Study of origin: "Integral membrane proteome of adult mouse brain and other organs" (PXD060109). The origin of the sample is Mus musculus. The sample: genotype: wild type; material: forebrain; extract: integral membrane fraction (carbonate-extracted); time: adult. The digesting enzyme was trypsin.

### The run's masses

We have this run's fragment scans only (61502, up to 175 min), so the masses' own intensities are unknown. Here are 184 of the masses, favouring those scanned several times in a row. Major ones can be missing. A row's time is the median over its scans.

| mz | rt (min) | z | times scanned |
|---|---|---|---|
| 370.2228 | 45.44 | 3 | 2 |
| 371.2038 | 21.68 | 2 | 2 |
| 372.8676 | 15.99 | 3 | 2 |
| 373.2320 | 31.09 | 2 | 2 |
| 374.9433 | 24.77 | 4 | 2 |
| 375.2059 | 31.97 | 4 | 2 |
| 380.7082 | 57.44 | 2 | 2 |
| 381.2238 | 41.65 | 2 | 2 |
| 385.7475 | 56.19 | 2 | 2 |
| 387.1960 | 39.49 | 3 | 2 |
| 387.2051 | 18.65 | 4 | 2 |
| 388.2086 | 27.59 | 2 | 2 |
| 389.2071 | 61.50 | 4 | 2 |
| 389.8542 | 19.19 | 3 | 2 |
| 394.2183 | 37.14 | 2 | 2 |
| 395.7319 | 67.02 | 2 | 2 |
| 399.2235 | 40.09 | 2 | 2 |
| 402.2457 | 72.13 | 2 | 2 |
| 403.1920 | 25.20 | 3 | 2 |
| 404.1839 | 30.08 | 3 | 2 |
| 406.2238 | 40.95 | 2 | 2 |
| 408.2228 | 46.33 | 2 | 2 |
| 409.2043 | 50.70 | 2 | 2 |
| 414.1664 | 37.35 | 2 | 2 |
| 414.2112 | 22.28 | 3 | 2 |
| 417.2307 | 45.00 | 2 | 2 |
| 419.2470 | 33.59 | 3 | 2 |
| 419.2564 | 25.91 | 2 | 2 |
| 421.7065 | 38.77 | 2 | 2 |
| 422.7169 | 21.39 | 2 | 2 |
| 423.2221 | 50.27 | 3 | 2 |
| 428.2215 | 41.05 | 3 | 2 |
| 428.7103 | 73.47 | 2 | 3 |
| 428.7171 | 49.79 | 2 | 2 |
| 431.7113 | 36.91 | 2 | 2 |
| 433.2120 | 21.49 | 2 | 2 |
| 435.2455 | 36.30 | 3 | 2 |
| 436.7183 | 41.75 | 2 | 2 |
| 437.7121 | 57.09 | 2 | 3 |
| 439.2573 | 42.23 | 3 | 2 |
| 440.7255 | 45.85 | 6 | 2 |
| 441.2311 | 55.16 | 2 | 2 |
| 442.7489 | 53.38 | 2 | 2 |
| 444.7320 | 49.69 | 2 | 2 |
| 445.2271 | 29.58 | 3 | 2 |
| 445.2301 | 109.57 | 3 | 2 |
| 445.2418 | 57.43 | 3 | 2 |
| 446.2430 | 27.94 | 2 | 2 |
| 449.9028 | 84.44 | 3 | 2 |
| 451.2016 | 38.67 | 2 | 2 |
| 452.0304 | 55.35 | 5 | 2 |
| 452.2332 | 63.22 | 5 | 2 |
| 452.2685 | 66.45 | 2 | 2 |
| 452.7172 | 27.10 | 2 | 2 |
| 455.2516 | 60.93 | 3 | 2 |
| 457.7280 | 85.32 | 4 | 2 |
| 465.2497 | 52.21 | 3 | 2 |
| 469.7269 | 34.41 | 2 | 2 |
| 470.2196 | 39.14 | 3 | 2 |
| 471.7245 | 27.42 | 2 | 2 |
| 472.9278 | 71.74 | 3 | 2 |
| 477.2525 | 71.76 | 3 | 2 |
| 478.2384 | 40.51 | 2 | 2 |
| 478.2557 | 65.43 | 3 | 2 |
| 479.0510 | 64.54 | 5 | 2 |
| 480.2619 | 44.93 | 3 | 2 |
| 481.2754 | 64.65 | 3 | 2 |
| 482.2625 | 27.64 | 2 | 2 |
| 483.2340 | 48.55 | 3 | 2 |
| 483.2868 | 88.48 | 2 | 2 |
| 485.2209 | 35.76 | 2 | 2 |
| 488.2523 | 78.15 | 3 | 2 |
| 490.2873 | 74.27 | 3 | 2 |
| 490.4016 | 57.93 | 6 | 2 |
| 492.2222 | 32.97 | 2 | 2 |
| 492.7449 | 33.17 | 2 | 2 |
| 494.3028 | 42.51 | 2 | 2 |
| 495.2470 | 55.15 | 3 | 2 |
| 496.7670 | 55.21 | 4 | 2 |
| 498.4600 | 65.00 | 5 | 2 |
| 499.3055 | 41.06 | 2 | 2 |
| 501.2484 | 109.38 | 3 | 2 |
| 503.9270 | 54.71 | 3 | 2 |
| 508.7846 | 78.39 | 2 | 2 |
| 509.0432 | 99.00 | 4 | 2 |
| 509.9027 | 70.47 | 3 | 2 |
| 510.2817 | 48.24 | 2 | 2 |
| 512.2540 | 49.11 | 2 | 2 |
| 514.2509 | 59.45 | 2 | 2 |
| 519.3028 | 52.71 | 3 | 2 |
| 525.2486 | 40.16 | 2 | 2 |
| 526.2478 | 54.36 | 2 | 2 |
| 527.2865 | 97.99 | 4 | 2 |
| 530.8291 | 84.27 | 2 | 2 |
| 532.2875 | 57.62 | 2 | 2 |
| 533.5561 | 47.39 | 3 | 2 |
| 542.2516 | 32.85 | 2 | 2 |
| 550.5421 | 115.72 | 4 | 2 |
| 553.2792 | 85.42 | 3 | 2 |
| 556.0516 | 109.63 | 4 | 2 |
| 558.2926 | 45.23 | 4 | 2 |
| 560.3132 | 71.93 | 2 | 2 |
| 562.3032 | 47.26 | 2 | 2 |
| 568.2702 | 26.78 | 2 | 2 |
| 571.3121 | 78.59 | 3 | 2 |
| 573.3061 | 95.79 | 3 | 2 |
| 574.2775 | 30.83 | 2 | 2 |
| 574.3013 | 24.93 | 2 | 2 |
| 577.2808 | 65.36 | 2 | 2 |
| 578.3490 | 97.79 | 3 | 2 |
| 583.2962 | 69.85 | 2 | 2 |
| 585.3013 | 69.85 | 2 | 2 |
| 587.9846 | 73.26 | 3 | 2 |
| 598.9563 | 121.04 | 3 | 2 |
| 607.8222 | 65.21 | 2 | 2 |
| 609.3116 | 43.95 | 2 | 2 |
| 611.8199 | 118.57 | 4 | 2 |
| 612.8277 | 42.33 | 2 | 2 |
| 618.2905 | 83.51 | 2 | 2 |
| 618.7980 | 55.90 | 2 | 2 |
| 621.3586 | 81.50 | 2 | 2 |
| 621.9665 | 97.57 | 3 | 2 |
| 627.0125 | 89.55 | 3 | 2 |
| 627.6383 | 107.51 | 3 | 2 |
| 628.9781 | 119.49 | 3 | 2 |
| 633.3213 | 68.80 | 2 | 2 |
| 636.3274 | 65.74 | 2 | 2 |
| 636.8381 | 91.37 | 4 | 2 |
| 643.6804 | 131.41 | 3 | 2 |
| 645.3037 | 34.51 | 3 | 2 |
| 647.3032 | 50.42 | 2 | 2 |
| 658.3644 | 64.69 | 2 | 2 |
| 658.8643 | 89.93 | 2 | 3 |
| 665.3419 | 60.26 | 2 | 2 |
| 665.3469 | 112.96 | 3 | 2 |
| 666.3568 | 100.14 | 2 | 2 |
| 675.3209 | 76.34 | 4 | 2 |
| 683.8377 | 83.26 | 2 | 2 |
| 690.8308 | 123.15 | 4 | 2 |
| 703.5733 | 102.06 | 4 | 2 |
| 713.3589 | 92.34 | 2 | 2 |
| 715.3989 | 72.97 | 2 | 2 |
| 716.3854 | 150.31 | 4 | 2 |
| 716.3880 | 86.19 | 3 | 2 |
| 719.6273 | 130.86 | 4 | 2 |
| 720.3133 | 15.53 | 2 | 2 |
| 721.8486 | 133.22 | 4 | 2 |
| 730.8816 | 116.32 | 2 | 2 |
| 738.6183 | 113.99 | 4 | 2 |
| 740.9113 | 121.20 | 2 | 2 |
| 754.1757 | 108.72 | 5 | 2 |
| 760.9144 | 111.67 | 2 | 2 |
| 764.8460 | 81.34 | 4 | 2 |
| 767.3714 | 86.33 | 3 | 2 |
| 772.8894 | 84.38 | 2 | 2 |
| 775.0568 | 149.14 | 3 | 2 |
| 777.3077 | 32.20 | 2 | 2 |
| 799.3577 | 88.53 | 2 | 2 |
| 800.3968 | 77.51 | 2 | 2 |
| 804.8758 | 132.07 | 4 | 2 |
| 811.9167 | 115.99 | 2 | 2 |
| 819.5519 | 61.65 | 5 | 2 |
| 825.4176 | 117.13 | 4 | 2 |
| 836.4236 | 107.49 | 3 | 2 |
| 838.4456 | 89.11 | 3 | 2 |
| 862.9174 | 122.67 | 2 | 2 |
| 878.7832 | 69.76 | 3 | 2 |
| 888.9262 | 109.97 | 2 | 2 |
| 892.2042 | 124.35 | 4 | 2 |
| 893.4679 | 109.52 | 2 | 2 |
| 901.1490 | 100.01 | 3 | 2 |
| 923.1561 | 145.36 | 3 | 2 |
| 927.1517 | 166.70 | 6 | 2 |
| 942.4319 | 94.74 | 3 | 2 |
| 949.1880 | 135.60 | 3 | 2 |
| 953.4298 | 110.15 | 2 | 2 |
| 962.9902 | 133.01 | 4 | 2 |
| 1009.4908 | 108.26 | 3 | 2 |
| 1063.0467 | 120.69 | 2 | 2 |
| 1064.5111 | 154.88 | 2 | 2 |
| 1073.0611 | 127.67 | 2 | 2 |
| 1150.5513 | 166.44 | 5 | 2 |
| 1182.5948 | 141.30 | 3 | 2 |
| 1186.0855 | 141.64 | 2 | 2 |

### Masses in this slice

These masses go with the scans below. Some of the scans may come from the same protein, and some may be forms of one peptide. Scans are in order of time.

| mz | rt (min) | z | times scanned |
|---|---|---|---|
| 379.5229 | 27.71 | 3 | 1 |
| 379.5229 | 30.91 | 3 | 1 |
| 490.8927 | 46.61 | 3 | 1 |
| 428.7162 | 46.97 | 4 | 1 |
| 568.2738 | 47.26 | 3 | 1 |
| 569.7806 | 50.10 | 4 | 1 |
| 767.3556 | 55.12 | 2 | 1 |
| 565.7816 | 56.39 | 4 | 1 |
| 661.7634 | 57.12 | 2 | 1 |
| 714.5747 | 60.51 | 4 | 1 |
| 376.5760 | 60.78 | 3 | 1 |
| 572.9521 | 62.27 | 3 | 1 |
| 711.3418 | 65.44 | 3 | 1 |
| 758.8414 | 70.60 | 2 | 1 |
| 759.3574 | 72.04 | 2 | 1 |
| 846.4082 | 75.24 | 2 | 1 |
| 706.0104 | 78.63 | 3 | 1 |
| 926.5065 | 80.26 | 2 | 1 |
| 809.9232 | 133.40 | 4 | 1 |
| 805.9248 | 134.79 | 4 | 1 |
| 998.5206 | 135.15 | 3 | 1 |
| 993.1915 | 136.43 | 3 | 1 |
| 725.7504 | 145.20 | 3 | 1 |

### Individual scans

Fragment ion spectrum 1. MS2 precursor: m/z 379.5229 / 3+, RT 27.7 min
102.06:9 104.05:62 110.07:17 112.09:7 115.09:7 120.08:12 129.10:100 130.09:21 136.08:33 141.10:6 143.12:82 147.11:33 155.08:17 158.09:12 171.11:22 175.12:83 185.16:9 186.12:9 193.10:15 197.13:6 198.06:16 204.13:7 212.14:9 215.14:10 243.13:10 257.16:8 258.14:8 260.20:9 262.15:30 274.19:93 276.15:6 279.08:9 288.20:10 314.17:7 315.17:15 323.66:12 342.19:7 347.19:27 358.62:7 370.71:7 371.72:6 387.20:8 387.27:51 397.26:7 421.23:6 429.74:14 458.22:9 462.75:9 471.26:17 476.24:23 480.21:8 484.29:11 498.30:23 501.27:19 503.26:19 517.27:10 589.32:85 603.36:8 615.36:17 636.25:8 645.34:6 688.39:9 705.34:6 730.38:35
Peaks accounted for: 175.12 y1; 274.19 y2; 387.27 y3; 615.36 y5; 730.38 y6; 429.74 y7^2; 503.26 y8^2; 279.08 b2; 636.25 b5; 158.09 y1-17; 257.16 y2-17; 484.29 y4-17; 421.23 y7-17^2; 471.26 y8-64^2; 104.05 M immonium; 112.09 R-17 immonium
Interpretation: MM(+15.99)KDNNLVR
Assignment confidence: leaning
Close rivals: M(+15.99)MKDNNLVR (doubtful)
These differ only in where the modification sits.
Probably mixed in: AVIEAEK [z=2] - 147.11 y1; 171.11 b2; 276.15 y2; 347.19 y3; 476.24 y4; 589.32 y5; 688.39 y6

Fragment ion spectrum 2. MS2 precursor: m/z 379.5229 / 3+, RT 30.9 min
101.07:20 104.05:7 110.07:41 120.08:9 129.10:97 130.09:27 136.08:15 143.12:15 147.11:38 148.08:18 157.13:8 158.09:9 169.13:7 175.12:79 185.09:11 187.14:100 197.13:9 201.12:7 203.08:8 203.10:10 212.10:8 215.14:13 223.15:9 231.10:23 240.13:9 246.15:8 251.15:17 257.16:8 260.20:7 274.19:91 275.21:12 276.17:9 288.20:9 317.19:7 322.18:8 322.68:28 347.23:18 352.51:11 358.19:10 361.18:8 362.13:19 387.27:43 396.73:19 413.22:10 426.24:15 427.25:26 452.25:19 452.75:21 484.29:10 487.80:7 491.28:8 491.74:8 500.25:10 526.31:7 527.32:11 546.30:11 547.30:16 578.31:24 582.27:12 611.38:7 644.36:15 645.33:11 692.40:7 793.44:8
Peaks accounted for: 175.12 y1; 274.19 y2; 387.27 y3; 158.09 y1-17; 257.16 y2-17; 484.29 y4-17; 358.19 parent-64^3; 104.05 M immonium
Interpretation: M(+15.99)MKDNNLVR
Assignment confidence: tentative
Close rivals: MM(+15.99)KDNNLVR (tentative)
These differ only in where the modification sits.

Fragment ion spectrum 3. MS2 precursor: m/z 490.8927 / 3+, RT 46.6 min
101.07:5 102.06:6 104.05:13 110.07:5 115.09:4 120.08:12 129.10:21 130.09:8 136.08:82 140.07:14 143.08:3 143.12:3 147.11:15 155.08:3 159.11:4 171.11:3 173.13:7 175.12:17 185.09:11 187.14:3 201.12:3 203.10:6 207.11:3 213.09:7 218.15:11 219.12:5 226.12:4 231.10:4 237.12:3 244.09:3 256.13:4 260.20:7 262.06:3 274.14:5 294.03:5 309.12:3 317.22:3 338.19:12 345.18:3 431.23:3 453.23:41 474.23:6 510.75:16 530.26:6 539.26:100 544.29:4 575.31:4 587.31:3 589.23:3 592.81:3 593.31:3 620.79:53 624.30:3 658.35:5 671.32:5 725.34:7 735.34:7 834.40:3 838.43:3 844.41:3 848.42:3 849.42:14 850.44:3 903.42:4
Peaks accounted for: 175.12 y1; 338.19 y5^2; 453.23 y7^2; 510.75 y8^2; 539.26 y9^2; 620.79 y10^2; 671.32 y11^2; 231.10 b2; 474.23 y3-17; 587.31 y4-17; 658.35 y5-17; 530.26 y9-18^2; 213.09 b2-18; 102.06 a1; 203.10 a2; 136.08 Y immonium
Interpretation: ETYGDTEAIC(+57.02)RR
Assignment confidence: confident

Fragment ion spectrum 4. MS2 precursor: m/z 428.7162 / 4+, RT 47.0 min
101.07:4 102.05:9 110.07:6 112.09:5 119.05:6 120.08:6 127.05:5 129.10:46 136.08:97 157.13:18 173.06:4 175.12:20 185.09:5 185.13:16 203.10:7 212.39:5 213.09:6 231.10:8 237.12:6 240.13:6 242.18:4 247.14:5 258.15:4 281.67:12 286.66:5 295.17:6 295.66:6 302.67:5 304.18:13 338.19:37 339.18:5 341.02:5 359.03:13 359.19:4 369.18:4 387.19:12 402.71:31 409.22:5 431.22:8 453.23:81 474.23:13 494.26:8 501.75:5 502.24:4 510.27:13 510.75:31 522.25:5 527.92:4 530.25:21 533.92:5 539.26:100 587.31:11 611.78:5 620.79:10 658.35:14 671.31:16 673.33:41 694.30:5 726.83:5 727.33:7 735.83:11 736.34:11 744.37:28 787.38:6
Against scan 3, the neutral mass is about 241.18 Da heavier. Shared peaks include scan 3's y1, y5^2, y7^2, y8^2, y9^2, y10^2 and y11^2.
Peaks accounted for: 175.12 y1; 302.67 y4^2; 338.19 y5^2; 402.71 y6^2; 453.23 y7^2; 510.75 y8^2; 539.26 y9^2; 620.79 y10^2; 671.31 y11^2; 735.83 y12^2; 242.18 b2; 474.23 y3-17; 587.31 y4-17; 658.35 y5-17; 787.38 y6-17; 501.75 y8-18^2; 502.24 y8-17^2; 530.25 y9-18^2; 611.78 y10-18^2; 726.83 y12-18^2; 157.13 internal AI-28; 173.06 internal GD; 185.13 internal AI; 203.10 internal ET-28; 213.09 internal ET-18; 231.10 internal ET; 240.13 internal KE-18; 258.15 internal KE; 359.19 internal KET; 102.05 E immonium; 112.09 R-17 immonium; 136.08 Y immonium; 727.33 y12-18^2 isotope; 736.34 y12^2 isotope
Interpretation: IKETYGDTEAIC(+57.02)RR
Assignment confidence: confident

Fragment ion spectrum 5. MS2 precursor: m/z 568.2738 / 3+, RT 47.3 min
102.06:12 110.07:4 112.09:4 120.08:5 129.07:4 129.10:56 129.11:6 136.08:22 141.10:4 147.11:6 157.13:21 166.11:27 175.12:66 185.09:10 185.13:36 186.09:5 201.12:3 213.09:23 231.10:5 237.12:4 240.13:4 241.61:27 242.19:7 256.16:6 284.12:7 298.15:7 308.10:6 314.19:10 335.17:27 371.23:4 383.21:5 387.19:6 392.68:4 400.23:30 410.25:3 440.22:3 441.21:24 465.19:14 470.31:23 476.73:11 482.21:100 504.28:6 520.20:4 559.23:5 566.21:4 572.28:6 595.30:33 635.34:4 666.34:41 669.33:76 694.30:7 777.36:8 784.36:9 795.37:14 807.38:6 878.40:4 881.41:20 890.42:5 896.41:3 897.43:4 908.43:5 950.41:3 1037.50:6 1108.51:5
Compared with scan 4, this peptide measures about 9.04 Da lighter. Recurring here: that scan's b2 and y1. Moved by the same mass, divided by the ion's charge: that scan's y4^2 to 298.15.
Peaks accounted for: 175.12 y1; 166.11 y2^2; 482.21 y3; 241.61 y3^2; 595.30 y4; 298.15 y4^2; 666.34 y5; 795.37 y6; 896.41 y7; 242.19 b2; 371.23 b3; 635.34 b5; 807.38 b7; 908.43 b8; 1108.51 b10; 314.19 y2-17; 465.19 y3-17; 777.36 y6-18; 878.40 y7-18; 890.42 b8-18; 157.13 internal AI-28; 185.13 internal AI; 213.09 internal ET-18; 231.10 internal ET; 308.10 internal C(+47.98)R; 102.06 E immonium; 112.09 R-17 immonium; 129.11 R immonium; 136.08 Y immonium
Interpretation: IKETYGDTEAIC(+47.98)RR
Assignment confidence: fairly confident

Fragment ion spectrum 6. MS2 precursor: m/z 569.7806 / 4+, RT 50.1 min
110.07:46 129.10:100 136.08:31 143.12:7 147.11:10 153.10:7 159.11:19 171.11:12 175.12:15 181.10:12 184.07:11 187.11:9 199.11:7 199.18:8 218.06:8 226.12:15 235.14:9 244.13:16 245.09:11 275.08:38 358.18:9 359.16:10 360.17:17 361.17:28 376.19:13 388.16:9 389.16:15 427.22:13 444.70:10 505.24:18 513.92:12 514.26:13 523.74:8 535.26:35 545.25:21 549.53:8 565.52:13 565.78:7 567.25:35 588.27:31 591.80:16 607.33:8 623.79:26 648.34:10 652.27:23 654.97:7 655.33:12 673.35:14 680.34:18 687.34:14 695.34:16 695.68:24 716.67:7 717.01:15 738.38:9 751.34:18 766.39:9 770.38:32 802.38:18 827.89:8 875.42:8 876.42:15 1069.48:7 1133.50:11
Peaks accounted for: 175.12 y1; 376.19 y4; 505.24 y5; 652.27 y6; 751.34 y7; 444.70 y8^2; 523.74 y10^2; 1133.50 y11; 567.25 y11^2; 623.79 y12^2; 680.34 y13^2; 802.38 y15^2; 535.26 y15^3; 716.67 y20^3; 673.35 b6; 358.18 y4-18; 588.27 y6-64; 687.34 y7-64; 591.80 y12-64^2; 648.34 y13-64^2; 770.38 y15-64^2; 199.11 b2-17; 655.33 b6-18; 565.52 parent-17^4; 359.16 internal DKD; 110.07 H immonium; 717.01 y20^3 isotope
Interpretation: KSVDKDPM(+15.99)LLSGTHVM(+15.99)EGSGR
Assignment confidence: confident

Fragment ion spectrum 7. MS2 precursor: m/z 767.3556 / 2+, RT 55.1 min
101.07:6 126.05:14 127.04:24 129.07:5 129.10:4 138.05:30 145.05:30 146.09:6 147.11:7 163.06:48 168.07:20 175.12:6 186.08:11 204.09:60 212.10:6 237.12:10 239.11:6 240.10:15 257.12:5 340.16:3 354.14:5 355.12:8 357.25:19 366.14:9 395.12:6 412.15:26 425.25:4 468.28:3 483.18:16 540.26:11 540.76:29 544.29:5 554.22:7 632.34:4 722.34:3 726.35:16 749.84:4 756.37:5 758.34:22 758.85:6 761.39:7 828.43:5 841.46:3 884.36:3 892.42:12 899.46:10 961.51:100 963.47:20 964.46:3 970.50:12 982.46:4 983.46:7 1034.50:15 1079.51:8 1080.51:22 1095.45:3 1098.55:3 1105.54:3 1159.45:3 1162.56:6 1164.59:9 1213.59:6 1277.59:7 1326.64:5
Peaks accounted for: 147.11 y1; 357.25 y3; 632.34 y5; 761.39 y6; 892.42 y7; 963.47 y8; 1034.50 y9; 1105.54 y10; 1162.56 y11; 1277.59 y12; 257.12 b2; 129.10 y1-18; 468.28 y4-17; 828.43 y7-64; 899.46 y8-64; 970.50 y9-64; 1213.59 y12-64; 239.11 b2-18; 240.10 b2-17; 354.14 b3-18; 355.12 b3-17; 412.15 b4-17; 483.18 b5-17; 554.22 b6-17; 884.36 b9-18; 1159.45 b11-18; 101.07 a1
Interpretation: QQDGAAAMEM(+15.99)QPLK
Assignment confidence: confident

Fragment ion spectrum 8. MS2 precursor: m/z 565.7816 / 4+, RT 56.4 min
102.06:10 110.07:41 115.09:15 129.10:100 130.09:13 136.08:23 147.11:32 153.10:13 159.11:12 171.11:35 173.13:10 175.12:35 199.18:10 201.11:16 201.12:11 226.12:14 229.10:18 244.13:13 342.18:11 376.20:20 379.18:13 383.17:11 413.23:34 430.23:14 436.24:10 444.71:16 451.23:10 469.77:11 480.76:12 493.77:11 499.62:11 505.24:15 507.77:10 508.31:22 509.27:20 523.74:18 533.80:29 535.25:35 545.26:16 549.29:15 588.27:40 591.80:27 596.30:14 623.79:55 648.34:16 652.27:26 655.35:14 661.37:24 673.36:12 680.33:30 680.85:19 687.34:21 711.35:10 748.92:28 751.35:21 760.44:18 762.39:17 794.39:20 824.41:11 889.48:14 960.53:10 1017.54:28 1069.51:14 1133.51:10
Relative to scan 6, this peptide measures about 16.00 Da lighter. Shared peaks include that scan's y5, y6, y7, y8^2, y10^2, y11, y12^2 and y13^2. Moved by the same mass, divided by the ion's charge: that scan's y15^2 to 794.39, y20^3 to 711.35.
Peaks accounted for: 175.12 y1; 376.20 y4; 505.24 y5; 652.27 y6; 751.35 y7; 444.71 y8^2; 523.74 y10^2; 1133.51 y11; 623.79 y12^2; 680.33 y13^2; 794.39 y15^2; 711.35 y20^3; 430.23 b4; 673.36 b6; 451.23 b8^2; 507.77 b9^2; 588.27 y6-64; 687.34 y7-64; 1069.51 y11-64; 591.80 y12-64^2; 648.34 y13-64^2; 762.39 y15-64^2; 655.35 b6-18; 342.18 internal PML; 383.17 internal SGTH; 102.06 E immonium; 110.07 H immonium
Interpretation: KSVDKDPMLLSGTHVM(+15.99)EGSGR
Assignment confidence: confident
Probably mixed in: LGAEVYHTLK [z=2] - 147.11 y1; 171.11 b2; 661.37 y5; 760.44 y6; 889.48 y7; 1017.54 y9

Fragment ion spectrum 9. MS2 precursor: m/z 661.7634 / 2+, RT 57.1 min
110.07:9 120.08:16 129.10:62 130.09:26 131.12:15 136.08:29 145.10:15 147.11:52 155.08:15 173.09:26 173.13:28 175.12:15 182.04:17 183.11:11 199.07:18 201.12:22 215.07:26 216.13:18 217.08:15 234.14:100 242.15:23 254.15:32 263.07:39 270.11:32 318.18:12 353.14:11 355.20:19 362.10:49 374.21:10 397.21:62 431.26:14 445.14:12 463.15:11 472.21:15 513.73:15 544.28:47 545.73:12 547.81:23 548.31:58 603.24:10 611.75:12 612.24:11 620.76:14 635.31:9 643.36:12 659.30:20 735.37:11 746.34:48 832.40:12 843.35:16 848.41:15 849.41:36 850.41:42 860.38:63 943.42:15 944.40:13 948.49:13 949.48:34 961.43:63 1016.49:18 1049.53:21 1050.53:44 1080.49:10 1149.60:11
Peaks accounted for: 147.11 y1; 234.14 y2; 397.21 y3; 544.28 y4; 659.30 y5; 746.34 y6; 860.38 y7; 961.43 y8; 612.24 y10^2; 215.07 b2; 362.10 b3; 463.15 b4; 129.10 y1-18; 130.09 y1-17; 216.13 y2-18; 843.35 y7-17; 943.42 y8-18; 944.40 y8-17; 472.21 y8-18^2; 545.73 y9-18^2; 603.24 y10-18^2; 445.14 b4-18; 263.07 internal DM(+15.99); 120.08 F immonium; 136.08 Y immonium
Interpretation: (+42.01)-GDM(+15.99)TNSDFYSK
Assignment confidence: confident

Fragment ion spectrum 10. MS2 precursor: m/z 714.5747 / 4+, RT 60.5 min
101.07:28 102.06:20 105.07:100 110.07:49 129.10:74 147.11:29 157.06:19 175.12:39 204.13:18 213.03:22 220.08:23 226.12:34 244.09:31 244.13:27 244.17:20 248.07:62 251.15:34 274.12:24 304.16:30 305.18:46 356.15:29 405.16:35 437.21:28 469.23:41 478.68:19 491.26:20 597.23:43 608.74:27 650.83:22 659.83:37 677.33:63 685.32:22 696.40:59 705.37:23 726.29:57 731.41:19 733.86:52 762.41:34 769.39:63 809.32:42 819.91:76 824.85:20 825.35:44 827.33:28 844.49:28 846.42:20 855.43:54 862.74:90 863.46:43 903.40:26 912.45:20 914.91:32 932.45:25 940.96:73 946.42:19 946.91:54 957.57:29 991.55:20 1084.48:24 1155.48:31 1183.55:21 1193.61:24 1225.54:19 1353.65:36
Peaks accounted for: 175.12 y1; 491.26 y4; 762.41 y7; 863.46 y8; 991.55 y9; 1193.61 y11; 1353.65 y12; 677.33 y12^2; 733.86 y13^2; 769.39 y14^2; 819.91 y15^2; 855.43 y16^2; 912.45 y17^2; 940.96 y18^2; 251.15 b2; 437.21 b4; 726.29 b6; 827.33 b7; 608.74 b11^2; 932.45 y18-17^2; 809.32 b7-18; 405.16 b7-18^2; 478.68 b8-18^2; 220.08 internal C(+57.02)S-28; 244.13 internal DK; 248.07 internal C(+57.02)S; 274.12 internal IC(+57.02); 102.06 E immonium; 110.07 H immonium
Interpretation: HLDAC(+57.02)ETM(+15.99)GNATAIC(+57.02)SDKTGTLTTNR at M+1
Assignment confidence: confident

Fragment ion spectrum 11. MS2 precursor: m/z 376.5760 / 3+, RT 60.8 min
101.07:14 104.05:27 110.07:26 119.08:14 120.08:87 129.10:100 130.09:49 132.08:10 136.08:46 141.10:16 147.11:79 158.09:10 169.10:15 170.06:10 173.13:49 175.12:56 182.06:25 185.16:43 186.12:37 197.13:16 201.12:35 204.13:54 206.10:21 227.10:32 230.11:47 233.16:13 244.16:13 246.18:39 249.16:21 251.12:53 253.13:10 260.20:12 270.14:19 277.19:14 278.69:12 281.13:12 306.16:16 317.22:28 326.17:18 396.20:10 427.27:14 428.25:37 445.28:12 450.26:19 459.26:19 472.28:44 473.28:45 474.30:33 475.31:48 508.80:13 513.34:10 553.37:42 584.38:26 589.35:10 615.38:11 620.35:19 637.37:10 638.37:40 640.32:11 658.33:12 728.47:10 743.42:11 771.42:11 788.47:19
Peaks accounted for: 147.11 y1; 204.13 y2; 317.22 y3; 445.28 y4; 615.38 y6; 728.47 y7; 513.34 b4; 584.38 b5; 129.10 y1-18; 130.09 y1-17; 186.12 y2-18; 427.27 y4-18; 428.25 y4-17; 197.13 b2-18; 101.07 Q immonium
Interpretation: LTK(+57.02)LAVQIGK
Assignment confidence: leaning
Close rivals: (+57.02)-LTKLAVQIGK (doubtful)
These differ only in where the modification sits.

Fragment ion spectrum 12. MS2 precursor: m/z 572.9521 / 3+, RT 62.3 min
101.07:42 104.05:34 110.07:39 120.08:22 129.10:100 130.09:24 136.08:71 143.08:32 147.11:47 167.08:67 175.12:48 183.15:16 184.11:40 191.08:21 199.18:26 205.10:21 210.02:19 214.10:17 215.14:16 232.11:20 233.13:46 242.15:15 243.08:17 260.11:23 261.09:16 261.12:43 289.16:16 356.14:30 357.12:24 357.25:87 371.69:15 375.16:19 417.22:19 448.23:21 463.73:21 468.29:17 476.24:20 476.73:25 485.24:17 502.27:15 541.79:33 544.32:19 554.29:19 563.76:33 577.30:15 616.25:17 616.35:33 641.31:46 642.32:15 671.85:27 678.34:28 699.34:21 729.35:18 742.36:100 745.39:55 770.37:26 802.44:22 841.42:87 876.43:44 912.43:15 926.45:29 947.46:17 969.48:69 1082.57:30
Peaks accounted for: 147.11 y1; 357.25 y3; 616.35 y5; 745.39 y6; 876.43 y7; 947.46 y8; 699.34 b7; 770.37 b8; 841.42 b9; 129.10 y1-18; 130.09 y1-17; 468.29 y4-17; 101.07 Q immonium; 104.05 M immonium
Interpretation: AKQQDGAAAMEMQPLK
Assignment confidence: fairly confident
Probably mixed in: QMNPYIQVTSHQNR [z=3] - 175.12 y1; 260.11 b2; 289.16 y2; 417.22 y3; 641.31 y5; 742.36 y6; 969.48 y8; 1082.57 y9

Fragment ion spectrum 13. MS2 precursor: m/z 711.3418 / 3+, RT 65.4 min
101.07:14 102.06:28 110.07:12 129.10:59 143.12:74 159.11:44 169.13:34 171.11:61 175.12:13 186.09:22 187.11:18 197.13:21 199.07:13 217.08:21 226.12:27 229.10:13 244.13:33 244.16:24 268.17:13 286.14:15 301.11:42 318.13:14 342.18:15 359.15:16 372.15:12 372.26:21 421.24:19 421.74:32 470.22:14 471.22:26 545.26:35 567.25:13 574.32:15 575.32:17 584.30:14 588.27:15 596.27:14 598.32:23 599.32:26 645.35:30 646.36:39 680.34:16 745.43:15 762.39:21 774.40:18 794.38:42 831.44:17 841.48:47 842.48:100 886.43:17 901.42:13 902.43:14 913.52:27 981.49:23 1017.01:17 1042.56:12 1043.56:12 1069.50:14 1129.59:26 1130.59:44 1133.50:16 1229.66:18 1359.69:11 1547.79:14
Compared with scan 8, the neutral mass is about 128.09 Da lighter. Recurring here: scan 8's y1, y11, y13^2 and y15^2. Moved by the same mass: scan 8's b6 to 545.26 (b5 here).
Peaks accounted for: 175.12 y1; 1133.50 y11; 567.25 y11^2; 680.34 y13^2; 794.38 y15^2; 187.11 b2; 545.26 b5; 886.43 b8; 588.27 y6-64; 318.13 y6-17^2; 1069.50 y11-64; 762.39 y15-64^2; 159.11 a2; 102.06 E immonium; 110.07 H immonium
Interpretation: SVDKDPMLLSGTHVM(+15.99)EGSGR
Assignment confidence: fairly confident
Probably mixed in: VADGQISTEVSEAPVASDKPK [z=3] - 171.11 b2; 244.16 y2; 286.14 b3; 372.26 y3; 471.22 b5; 574.32 y5; 584.30 b6; 645.35 y6; 841.48 y8

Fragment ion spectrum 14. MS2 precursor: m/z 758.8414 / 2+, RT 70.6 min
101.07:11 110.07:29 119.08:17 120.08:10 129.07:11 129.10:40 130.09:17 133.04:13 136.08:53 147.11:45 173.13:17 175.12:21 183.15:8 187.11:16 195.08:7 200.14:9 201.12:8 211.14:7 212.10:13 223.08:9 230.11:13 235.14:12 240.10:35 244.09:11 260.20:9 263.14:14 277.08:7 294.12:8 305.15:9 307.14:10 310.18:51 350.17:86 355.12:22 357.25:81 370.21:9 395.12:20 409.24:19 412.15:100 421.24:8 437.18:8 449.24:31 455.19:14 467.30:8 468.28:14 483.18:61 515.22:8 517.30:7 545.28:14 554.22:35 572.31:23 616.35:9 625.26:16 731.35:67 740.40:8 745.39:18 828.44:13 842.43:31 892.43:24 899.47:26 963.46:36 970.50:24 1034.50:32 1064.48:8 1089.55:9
Relative to scan 7, the neutral mass is about 17.03 Da lighter. Recurring here: that scan's y1, y3, y7, y8 and y9. Moved by the same mass: scan 7's b2 to 240.10.
Peaks accounted for: 147.11 y1; 260.20 y2; 357.25 y3; 616.35 y5; 745.39 y6; 892.43 y7; 963.46 y8; 1034.50 y9; 240.10 b2; 355.12 b3; 412.15 b4; 483.18 b5; 554.22 b6; 625.26 b7; 129.10 y1-18; 130.09 y1-17; 467.30 y4-18; 468.28 y4-17; 899.47 y8-64; 970.50 y9-64; 395.12 b4-17; 212.10 a2; 455.19 a5; 129.07 internal GA; 183.15 internal PL-28; 211.14 internal PL; 244.09 internal QD; 277.08 internal M(+15.99)E; 101.07 Q immonium
Interpretation: (-17.03)-QQDGAAAM(+15.99)EMQPLK
Assignment confidence: confident

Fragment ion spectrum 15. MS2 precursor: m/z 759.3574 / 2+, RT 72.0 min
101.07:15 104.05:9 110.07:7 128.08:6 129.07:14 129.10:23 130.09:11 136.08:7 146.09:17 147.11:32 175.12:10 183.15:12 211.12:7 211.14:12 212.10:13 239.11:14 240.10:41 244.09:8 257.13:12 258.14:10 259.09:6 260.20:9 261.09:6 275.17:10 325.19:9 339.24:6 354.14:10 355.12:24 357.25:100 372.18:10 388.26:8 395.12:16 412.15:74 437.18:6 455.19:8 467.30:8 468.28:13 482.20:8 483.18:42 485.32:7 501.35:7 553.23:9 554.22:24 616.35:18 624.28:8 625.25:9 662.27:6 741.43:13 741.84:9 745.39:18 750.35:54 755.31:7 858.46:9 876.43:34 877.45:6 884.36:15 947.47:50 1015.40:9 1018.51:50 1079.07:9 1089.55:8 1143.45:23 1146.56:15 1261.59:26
Against scan 7, this peptide measures about 16.00 Da lighter. Recurring here: scan 7's b2, y1 and y3. Moved by the same mass: scan 7's y5 to 616.35, y6 to 745.39, y7 to 876.43, y8 to 947.47, y9 to 1018.51.
Peaks accounted for: 147.11 y1; 260.20 y2; 357.25 y3; 616.35 y5; 745.39 y6; 876.43 y7; 947.47 y8; 1018.51 y9; 1089.55 y10; 1146.56 y11; 1261.59 y12; 257.13 b2; 129.10 y1-18; 130.09 y1-17; 468.28 y4-17; 239.11 b2-18; 240.10 b2-17; 354.14 b3-18; 355.12 b3-17; 412.15 b4-17; 482.20 b5-18; 483.18 b5-17; 553.23 b6-18; 554.22 b6-17; 624.28 b7-18; 625.25 b7-17; 755.31 b8-18; 884.36 b9-18; 1015.40 b10-18; 1143.45 b11-18; 101.07 a1; 750.35 parent-18^2; 129.07 internal GA; 183.15 internal PL-28; 211.14 internal PL; 244.09 internal QD; 261.09 internal ME; 104.05 M immonium
Interpretation: QQDGAAAMEMQPLK
Assignment confidence: confident

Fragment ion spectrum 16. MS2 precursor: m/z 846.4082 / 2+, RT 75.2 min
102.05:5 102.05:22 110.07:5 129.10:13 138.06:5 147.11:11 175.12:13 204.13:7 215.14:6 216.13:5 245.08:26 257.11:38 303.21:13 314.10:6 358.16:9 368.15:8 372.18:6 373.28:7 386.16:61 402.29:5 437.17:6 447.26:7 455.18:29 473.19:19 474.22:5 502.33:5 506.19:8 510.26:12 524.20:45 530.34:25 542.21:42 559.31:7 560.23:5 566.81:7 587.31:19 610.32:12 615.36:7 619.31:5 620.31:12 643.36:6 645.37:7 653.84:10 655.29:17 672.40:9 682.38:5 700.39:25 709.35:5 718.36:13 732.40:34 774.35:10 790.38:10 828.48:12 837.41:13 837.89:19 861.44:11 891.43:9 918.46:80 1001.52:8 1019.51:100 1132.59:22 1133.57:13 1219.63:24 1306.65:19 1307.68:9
Peaks accounted for: 147.11 y1; 303.21 y2; 402.29 y3; 530.34 y4; 645.37 y5; 732.40 y6; 861.44 y7; 918.46 y8; 1019.51 y9; 510.26 y9^2; 1132.59 y10; 566.81 y10^2; 1219.63 y11; 610.32 y11^2; 1306.65 y12; 653.84 y12^2; 718.36 y13^2; 257.11 b2; 386.16 b3; 473.19 b4; 560.23 b5; 774.35 b7; 129.10 y1-18; 1001.52 y9-18; 709.35 y13-18^2; 368.15 b3-18; 455.18 b4-18; 542.21 b5-18; 655.29 b6-18; 358.16 a3; 837.41 parent-18^2; 837.89 parent-17^2; 215.14 internal LT; 245.08 internal DE; 102.05 E immonium
Interpretation: (+27.99)-IDESSLTGESDQVRK
Assignment confidence: fairly confident

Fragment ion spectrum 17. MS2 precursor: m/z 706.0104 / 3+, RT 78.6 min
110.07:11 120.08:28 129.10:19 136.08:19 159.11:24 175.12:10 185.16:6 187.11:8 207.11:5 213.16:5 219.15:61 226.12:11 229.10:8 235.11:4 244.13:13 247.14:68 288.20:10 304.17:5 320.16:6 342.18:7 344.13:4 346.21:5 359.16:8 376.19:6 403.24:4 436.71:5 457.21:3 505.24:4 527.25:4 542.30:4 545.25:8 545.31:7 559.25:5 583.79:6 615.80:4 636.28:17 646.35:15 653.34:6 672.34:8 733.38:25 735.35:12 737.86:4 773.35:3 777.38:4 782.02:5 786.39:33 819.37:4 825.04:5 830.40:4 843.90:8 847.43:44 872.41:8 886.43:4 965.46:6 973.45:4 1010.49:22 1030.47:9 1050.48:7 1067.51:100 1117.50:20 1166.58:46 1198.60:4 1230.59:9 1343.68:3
Relative to scan 13, this peptide measures about 15.99 Da lighter. The peaks in common include that scan's b2, b5, b8 and y1. Shifted by that mass, divided by the ion's charge: that scan's y11 to 1117.50, y11^2 to 559.25, y13^2 to 672.34, y15^2 to 786.39.
Peaks accounted for: 175.12 y1; 376.19 y4; 505.24 y5; 636.28 y6; 735.35 y7; 872.41 y8; 436.71 y8^2; 973.45 y9; 1030.47 y10; 1117.50 y11; 559.25 y11^2; 1230.59 y12; 615.80 y12^2; 1343.68 y13; 672.34 y13^2; 737.86 y14^2; 786.39 y15^2; 843.90 y16^2; 965.46 y18^2; 187.11 b2; 545.25 b5; 773.35 b7; 886.43 b8; 777.38 y15-18^2; 527.25 b5-18; 159.11 a2; 342.18 internal PML; 344.13 internal DPM; 359.16 internal DKD; 457.21 internal DPML; 110.07 H immonium
Interpretation: SVDKDPMLLSGTHVMEGSGR
Assignment confidence: confident
Probably mixed in: VFVGYNSTGAELR [z=2] - 247.14 b2; 288.20 y2; 346.21 b3; 403.24 b4; 545.31 y5; 646.35 y6; 733.38 y7; 847.43 y8; 1010.49 y9; 1067.51 y10; 1166.58 y11

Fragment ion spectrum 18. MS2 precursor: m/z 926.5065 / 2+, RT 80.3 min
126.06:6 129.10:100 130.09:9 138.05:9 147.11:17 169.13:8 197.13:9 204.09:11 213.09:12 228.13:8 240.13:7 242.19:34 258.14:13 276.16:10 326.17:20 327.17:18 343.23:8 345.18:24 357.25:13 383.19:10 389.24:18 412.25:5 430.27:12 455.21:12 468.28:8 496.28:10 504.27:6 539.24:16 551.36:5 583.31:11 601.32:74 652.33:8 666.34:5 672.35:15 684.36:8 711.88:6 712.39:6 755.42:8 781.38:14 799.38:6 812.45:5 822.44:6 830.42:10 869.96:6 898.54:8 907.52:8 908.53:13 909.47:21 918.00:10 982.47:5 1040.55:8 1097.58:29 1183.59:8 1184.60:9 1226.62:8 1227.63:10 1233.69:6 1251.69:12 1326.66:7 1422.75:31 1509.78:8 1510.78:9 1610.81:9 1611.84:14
Peaks accounted for: 147.11 y1; 276.16 y2; 389.24 y3; 504.27 y4; 601.32 y5; 672.35 y6; 830.42 y8; 1040.55 y10; 1097.58 y11; 1226.62 y12; 1422.75 y14; 711.88 y14^2; 1509.78 y15; 1610.81 y16; 869.96 y17^2; 242.19 b2; 343.23 b3; 430.27 b4; 755.42 b7; 812.45 b8; 1251.69 b13; 129.10 y1-18; 130.09 y1-17; 258.14 y2-18; 583.31 y5-18; 909.47 y9-18; 412.25 b4-18; 907.52 b9-18; 1233.69 b13-18; 169.13 internal PV-28; 197.13 internal PV; 213.09 internal PD; 326.17 internal PVE; 327.17 internal PGTA; 383.19 internal PVEG; 455.21 internal PDLE; 496.28 internal PVEGL; 539.24 internal PGTAPD; 1227.63 y12 isotope; 1510.78 y15 isotope
Interpretation: LKTSPVEGLPGTAPDLEK
Assignment confidence: confident

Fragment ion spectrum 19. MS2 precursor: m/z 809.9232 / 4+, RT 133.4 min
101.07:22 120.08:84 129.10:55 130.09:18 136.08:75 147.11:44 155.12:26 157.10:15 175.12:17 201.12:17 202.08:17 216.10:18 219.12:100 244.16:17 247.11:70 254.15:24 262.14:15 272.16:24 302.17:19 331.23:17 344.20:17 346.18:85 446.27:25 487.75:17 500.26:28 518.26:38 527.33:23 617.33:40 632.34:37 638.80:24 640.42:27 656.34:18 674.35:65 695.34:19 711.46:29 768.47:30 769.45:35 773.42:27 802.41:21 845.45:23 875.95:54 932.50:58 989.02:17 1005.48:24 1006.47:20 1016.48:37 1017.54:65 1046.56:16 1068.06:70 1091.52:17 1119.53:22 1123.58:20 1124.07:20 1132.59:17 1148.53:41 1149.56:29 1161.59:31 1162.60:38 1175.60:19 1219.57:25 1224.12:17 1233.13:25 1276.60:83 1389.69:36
Peaks accounted for: 147.11 y1; 262.14 y2; 1091.52 y9; 1148.53 y10; 1219.57 y11; 1276.60 y12; 638.80 y12^2; 1389.69 y13; 695.34 y13^2; 802.41 y15^2; 875.95 y16^2; 932.50 y17^2; 989.02 y18^2; 1017.54 y19^2; 1068.06 y20^2; 1175.60 y22^2; 247.11 b2; 346.18 b3; 518.26 b5; 617.33 b6; 674.35 b7; 773.42 b8; 129.10 y1-18; 130.09 y1-17; 1016.48 y8-18; 1123.58 y21-17^2; 1224.12 y23-17^2; 500.26 b5-18; 656.34 b7-18; 219.12 a2; 157.10 internal VG; 201.12 internal VT; 202.08 internal NS; 216.10 internal SQ; 254.15 internal VTA-18; 272.16 internal VTA; 101.07 Q immonium; 120.08 F immonium
Interpretation: M(+15.99)VVTAVGVNSQTGIIFTLLGAGGEEEEKKDK
Assignment confidence: confident

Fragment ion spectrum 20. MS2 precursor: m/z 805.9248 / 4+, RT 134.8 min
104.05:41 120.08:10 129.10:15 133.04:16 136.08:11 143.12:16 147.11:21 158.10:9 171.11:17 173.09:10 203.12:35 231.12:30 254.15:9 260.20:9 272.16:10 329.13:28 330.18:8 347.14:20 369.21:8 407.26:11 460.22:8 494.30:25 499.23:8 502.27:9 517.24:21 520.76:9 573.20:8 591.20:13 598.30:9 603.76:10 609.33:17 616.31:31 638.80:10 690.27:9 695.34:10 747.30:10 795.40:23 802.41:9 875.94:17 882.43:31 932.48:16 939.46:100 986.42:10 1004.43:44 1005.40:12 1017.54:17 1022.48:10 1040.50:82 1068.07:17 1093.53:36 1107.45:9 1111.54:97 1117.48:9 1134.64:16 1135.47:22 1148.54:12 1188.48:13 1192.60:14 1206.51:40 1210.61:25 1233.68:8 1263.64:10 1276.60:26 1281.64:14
Relative to scan 19, this peptide measures about 15.99 Da lighter. Shared peaks include scan 19's y12, y12^2, y13^2, y15^2, y16^2, y17^2, y19^2 and y20^2. Moved by the same mass: scan 19's b2 to 231.12, b3 to 330.18, b5 to 502.27.
Peaks accounted for: 147.11 y1; 1148.54 y10; 1276.60 y12; 638.80 y12^2; 695.34 y13^2; 802.41 y15^2; 875.94 y16^2; 932.48 y17^2; 1017.54 y19^2; 1068.07 y20^2; 231.12 b2; 330.18 b3; 502.27 b5; 129.10 y1-18; 203.12 a2; 254.15 internal VTA-18; 272.16 internal VTA; 104.05 M immonium; 120.08 F immonium
Interpretation: MVVTAVGVNSQTGIIFTLLGAGGEEEEKKDK
Assignment confidence: fairly confident
Probably mixed in: VSC(+57.02)LGVTDDGMAVATGSWDSFLK [z=3] - 260.20 y2; 347.14 b3; 407.26 y3; 460.22 b4; 494.30 y4; 517.24 b5; 616.31 b6; 795.40 y6; 882.43 y7; 939.46 y8; 1004.43 b10; 1040.50 y9; 1111.54 y10; 1135.47 b11; 1206.51 b12; 1210.61 y11; 1281.64 y12

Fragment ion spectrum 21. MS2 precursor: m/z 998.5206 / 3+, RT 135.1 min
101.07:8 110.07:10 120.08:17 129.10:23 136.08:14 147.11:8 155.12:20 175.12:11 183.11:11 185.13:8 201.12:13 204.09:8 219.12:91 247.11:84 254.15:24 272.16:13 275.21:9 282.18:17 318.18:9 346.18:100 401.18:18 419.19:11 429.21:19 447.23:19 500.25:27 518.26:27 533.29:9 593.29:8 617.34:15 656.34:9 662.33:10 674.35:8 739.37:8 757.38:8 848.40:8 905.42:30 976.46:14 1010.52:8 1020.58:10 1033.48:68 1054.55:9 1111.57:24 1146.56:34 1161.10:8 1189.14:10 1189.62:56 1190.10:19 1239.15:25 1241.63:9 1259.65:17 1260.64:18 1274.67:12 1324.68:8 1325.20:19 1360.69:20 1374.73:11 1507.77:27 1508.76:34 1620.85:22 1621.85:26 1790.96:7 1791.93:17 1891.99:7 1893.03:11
Against scan 19, the neutral mass is about 243.12 Da lighter. The peaks in common include that scan's b2, b3, b5, b6, b7 and y1. Moved by the same mass: that scan's y9 to 848.40 (y7 here), y10 to 905.42 (y8 here), y11 to 976.46 (y9 here), y12 to 1033.48 (y10 here), y13 to 1146.56 (y11 here).
Peaks accounted for: 147.11 y1; 275.21 y2; 533.29 y4; 662.33 y5; 848.40 y7; 905.42 y8; 976.46 y9; 1033.48 y10; 1146.56 y11; 1259.65 y12; 1360.69 y13; 1507.77 y14; 1620.85 y15; 1790.96 y17; 1891.99 y18; 1324.68 y26^2; 247.11 b2; 346.18 b3; 447.23 b4; 518.26 b5; 617.34 b6; 674.35 b7; 1260.64 b13; 129.10 y1-18; 1241.63 y12-18; 183.11 b2-64; 282.18 b3-64; 429.21 b4-18; 500.25 b5-18; 656.34 b7-18; 219.12 a2; 318.18 a3; 201.12 internal VT; 254.15 internal VTA-18; 272.16 internal VTA; 101.07 Q immonium; 120.08 F immonium; 1508.76 y14 isotope; 1621.85 y15 isotope
Interpretation: M(+15.99)VVTAVGVNSQTGIIFTLLGAGGEEEEKK
Assignment confidence: confident

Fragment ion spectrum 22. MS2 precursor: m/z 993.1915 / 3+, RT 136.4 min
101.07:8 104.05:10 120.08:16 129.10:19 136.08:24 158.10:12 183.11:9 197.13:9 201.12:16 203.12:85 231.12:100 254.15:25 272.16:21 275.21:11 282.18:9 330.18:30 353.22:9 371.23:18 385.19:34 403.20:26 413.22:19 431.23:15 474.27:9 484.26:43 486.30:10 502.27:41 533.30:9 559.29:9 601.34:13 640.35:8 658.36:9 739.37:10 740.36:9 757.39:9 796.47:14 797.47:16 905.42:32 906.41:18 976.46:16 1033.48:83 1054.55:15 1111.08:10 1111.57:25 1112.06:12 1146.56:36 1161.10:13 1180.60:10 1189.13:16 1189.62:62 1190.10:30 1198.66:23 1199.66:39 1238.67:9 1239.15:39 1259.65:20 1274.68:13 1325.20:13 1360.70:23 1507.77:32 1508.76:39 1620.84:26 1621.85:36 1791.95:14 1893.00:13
Relative to scan 21, this peptide measures about 15.99 Da lighter. The peaks in common include scan 21's y8, y9, y10, y11, y12, y13, y14 and y15. Shifted by that mass: that scan's b3 to 330.18, b4 to 431.23, b5 to 502.27, b6 to 601.34, b7 to 658.36.
Peaks accounted for: 275.21 y2; 533.30 y4; 905.42 y8; 976.46 y9; 1033.48 y10; 1146.56 y11; 1259.65 y12; 1360.70 y13; 1507.77 y14; 1620.84 y15; 1111.08 y21^2; 1189.13 y23^2; 1238.67 y24^2; 231.12 b2; 330.18 b3; 431.23 b4; 502.27 b5; 601.34 b6; 658.36 b7; 129.10 y1-18; 1180.60 y23-17^2; 413.22 b4-18; 484.26 b5-18; 640.35 b7-18; 203.12 a2; 474.27 a5; 183.11 internal VT-18; 201.12 internal VT; 254.15 internal VTA-18; 272.16 internal VTA; 371.23 internal VVTA; 101.07 Q immonium; 104.05 M immonium; 120.08 F immonium; 1111.57 y21^2 isotope; 1508.76 y14 isotope; 1621.85 y15 isotope
Interpretation: MVVTAVGVNSQTGIIFTLLGAGGEEEEKK
Assignment confidence: confident

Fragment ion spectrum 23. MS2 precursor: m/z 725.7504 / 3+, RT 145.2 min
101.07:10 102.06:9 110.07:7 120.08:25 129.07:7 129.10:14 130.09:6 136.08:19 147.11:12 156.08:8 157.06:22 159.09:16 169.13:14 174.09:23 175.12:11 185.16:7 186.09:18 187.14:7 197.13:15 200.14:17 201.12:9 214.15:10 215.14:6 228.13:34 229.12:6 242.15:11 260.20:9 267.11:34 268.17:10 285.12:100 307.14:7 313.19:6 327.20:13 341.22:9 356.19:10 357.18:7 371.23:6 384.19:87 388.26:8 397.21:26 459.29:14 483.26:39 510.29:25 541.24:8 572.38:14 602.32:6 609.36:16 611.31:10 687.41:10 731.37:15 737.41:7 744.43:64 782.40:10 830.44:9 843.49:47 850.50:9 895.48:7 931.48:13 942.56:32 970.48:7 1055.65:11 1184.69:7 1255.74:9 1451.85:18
Peaks accounted for: 147.11 y1; 260.20 y2; 388.26 y3; 459.29 y4; 572.38 y5; 687.41 y6; 744.43 y7; 843.49 y8; 942.56 y9; 1055.65 y10; 1184.69 y11; 1451.85 y14; 157.06 b2; 285.12 b3; 384.19 b4; 483.26 b5; 611.31 b6; 129.10 y1-18; 130.09 y1-17; 371.23 y3-17; 267.11 b3-18; 129.07 a2; 356.19 a4; 169.13 internal PV-28; 186.09 internal GQ; 197.13 internal PV; 200.14 internal QV-28; 201.12 internal DI-28; 214.15 internal QI-28; 228.13 internal QV; 229.12 internal DI; 242.15 internal QI; 268.17 internal PVA; 313.19 internal IAQ; 327.20 internal QVV; 341.22 internal VQI; 357.18 internal GDIA; 397.21 internal PVAE; 510.29 internal PVAEI; 609.36 internal PVAEIV; 101.07 Q immonium; 102.06 E immonium
Interpretation: (+27.99)-AGQVVQIPVAEIVVGDIAQIK
Assignment confidence: fairly confident

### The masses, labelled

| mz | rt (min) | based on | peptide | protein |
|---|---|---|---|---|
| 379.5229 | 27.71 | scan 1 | MM(+15.99)KDNNLVR (site uncertain) | Atp2b2 (or a close relative) |
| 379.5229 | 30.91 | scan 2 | M(+15.99)MKDNNLVR (site uncertain) | Atp2b2 (or a close relative) |
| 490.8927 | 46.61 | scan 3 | ETYGDTEAIC(+57.02)RR | Atp2b2 |
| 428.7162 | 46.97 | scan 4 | IKETYGDTEAIC(+57.02)RR | Atp2b2 |
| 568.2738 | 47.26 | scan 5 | IKETYGDTEAIC(+47.98)RR | Atp2b2 |
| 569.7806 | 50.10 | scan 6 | KSVDKDPM(+15.99)LLSGTHVM(+15.99)EGSGR | Atp2b2 |
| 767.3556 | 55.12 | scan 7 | QQDGAAAMEM(+15.99)QPLK | Atp2b2 |
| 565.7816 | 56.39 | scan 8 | KSVDKDPMLLSGTHVM(+15.99)EGSGR | Atp2b2 |
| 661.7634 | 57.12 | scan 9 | (+42.01)-GDM(+15.99)TNSDFYSK | Atp2b2 |
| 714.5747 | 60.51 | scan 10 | HLDAC(+57.02)ETM(+15.99)GNATAIC(+57.02)SDKTGTLTTNR at M+1 | Atp2b2 |
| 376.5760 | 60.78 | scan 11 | LTK(+57.02)LAVQIGK (uncertain) | Atp2b2 (or a close relative), if the peptide is right |
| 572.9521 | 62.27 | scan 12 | AKQQDGAAAMEMQPLK | Atp2b2 |
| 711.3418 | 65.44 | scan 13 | SVDKDPMLLSGTHVM(+15.99)EGSGR | Atp2b2 |
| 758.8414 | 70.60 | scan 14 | (-17.03)-QQDGAAAM(+15.99)EMQPLK | Atp2b2 |
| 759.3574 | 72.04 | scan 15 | QQDGAAAMEMQPLK | Atp2b2 |
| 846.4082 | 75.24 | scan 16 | (+27.99)-IDESSLTGESDQVRK | Atp2b2 |
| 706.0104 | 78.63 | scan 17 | SVDKDPMLLSGTHVMEGSGR | Atp2b2 |
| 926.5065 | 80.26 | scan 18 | LKTSPVEGLPGTAPDLEK | Atp2b2 |
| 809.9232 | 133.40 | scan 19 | M(+15.99)VVTAVGVNSQTGIIFTLLGAGGEEEEKKDK | Atp2b2 |
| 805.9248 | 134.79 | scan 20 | MVVTAVGVNSQTGIIFTLLGAGGEEEEKKDK | Atp2b2 |
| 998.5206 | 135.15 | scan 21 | M(+15.99)VVTAVGVNSQTGIIFTLLGAGGEEEEKK | Atp2b2 (or a close relative) |
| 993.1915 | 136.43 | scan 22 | MVVTAVGVNSQTGIIFTLLGAGGEEEEKK | Atp2b2 (or a close relative) |
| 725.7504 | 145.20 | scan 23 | (+27.99)-AGQVVQIPVAEIVVGDIAQIK | Atp2b2 |

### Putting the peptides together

- Scans 1, 2, 3, 4, 5, 6, 7, 8, 9, 10, 12, 13, 14, 15, 16, 17, 18, 19, 20, 21, 22 and 23: 14 peptides of Plasma membrane calcium-transporting ATPase 2 (Atp2b2, Q9R0K7). These scans cover residues 2-12, 46-77, 197-217, 236-301, 303-318 and 429-463 of its 1198 residues. 2 of the peptides could also come from a close relative. Scan 11 may belong here too.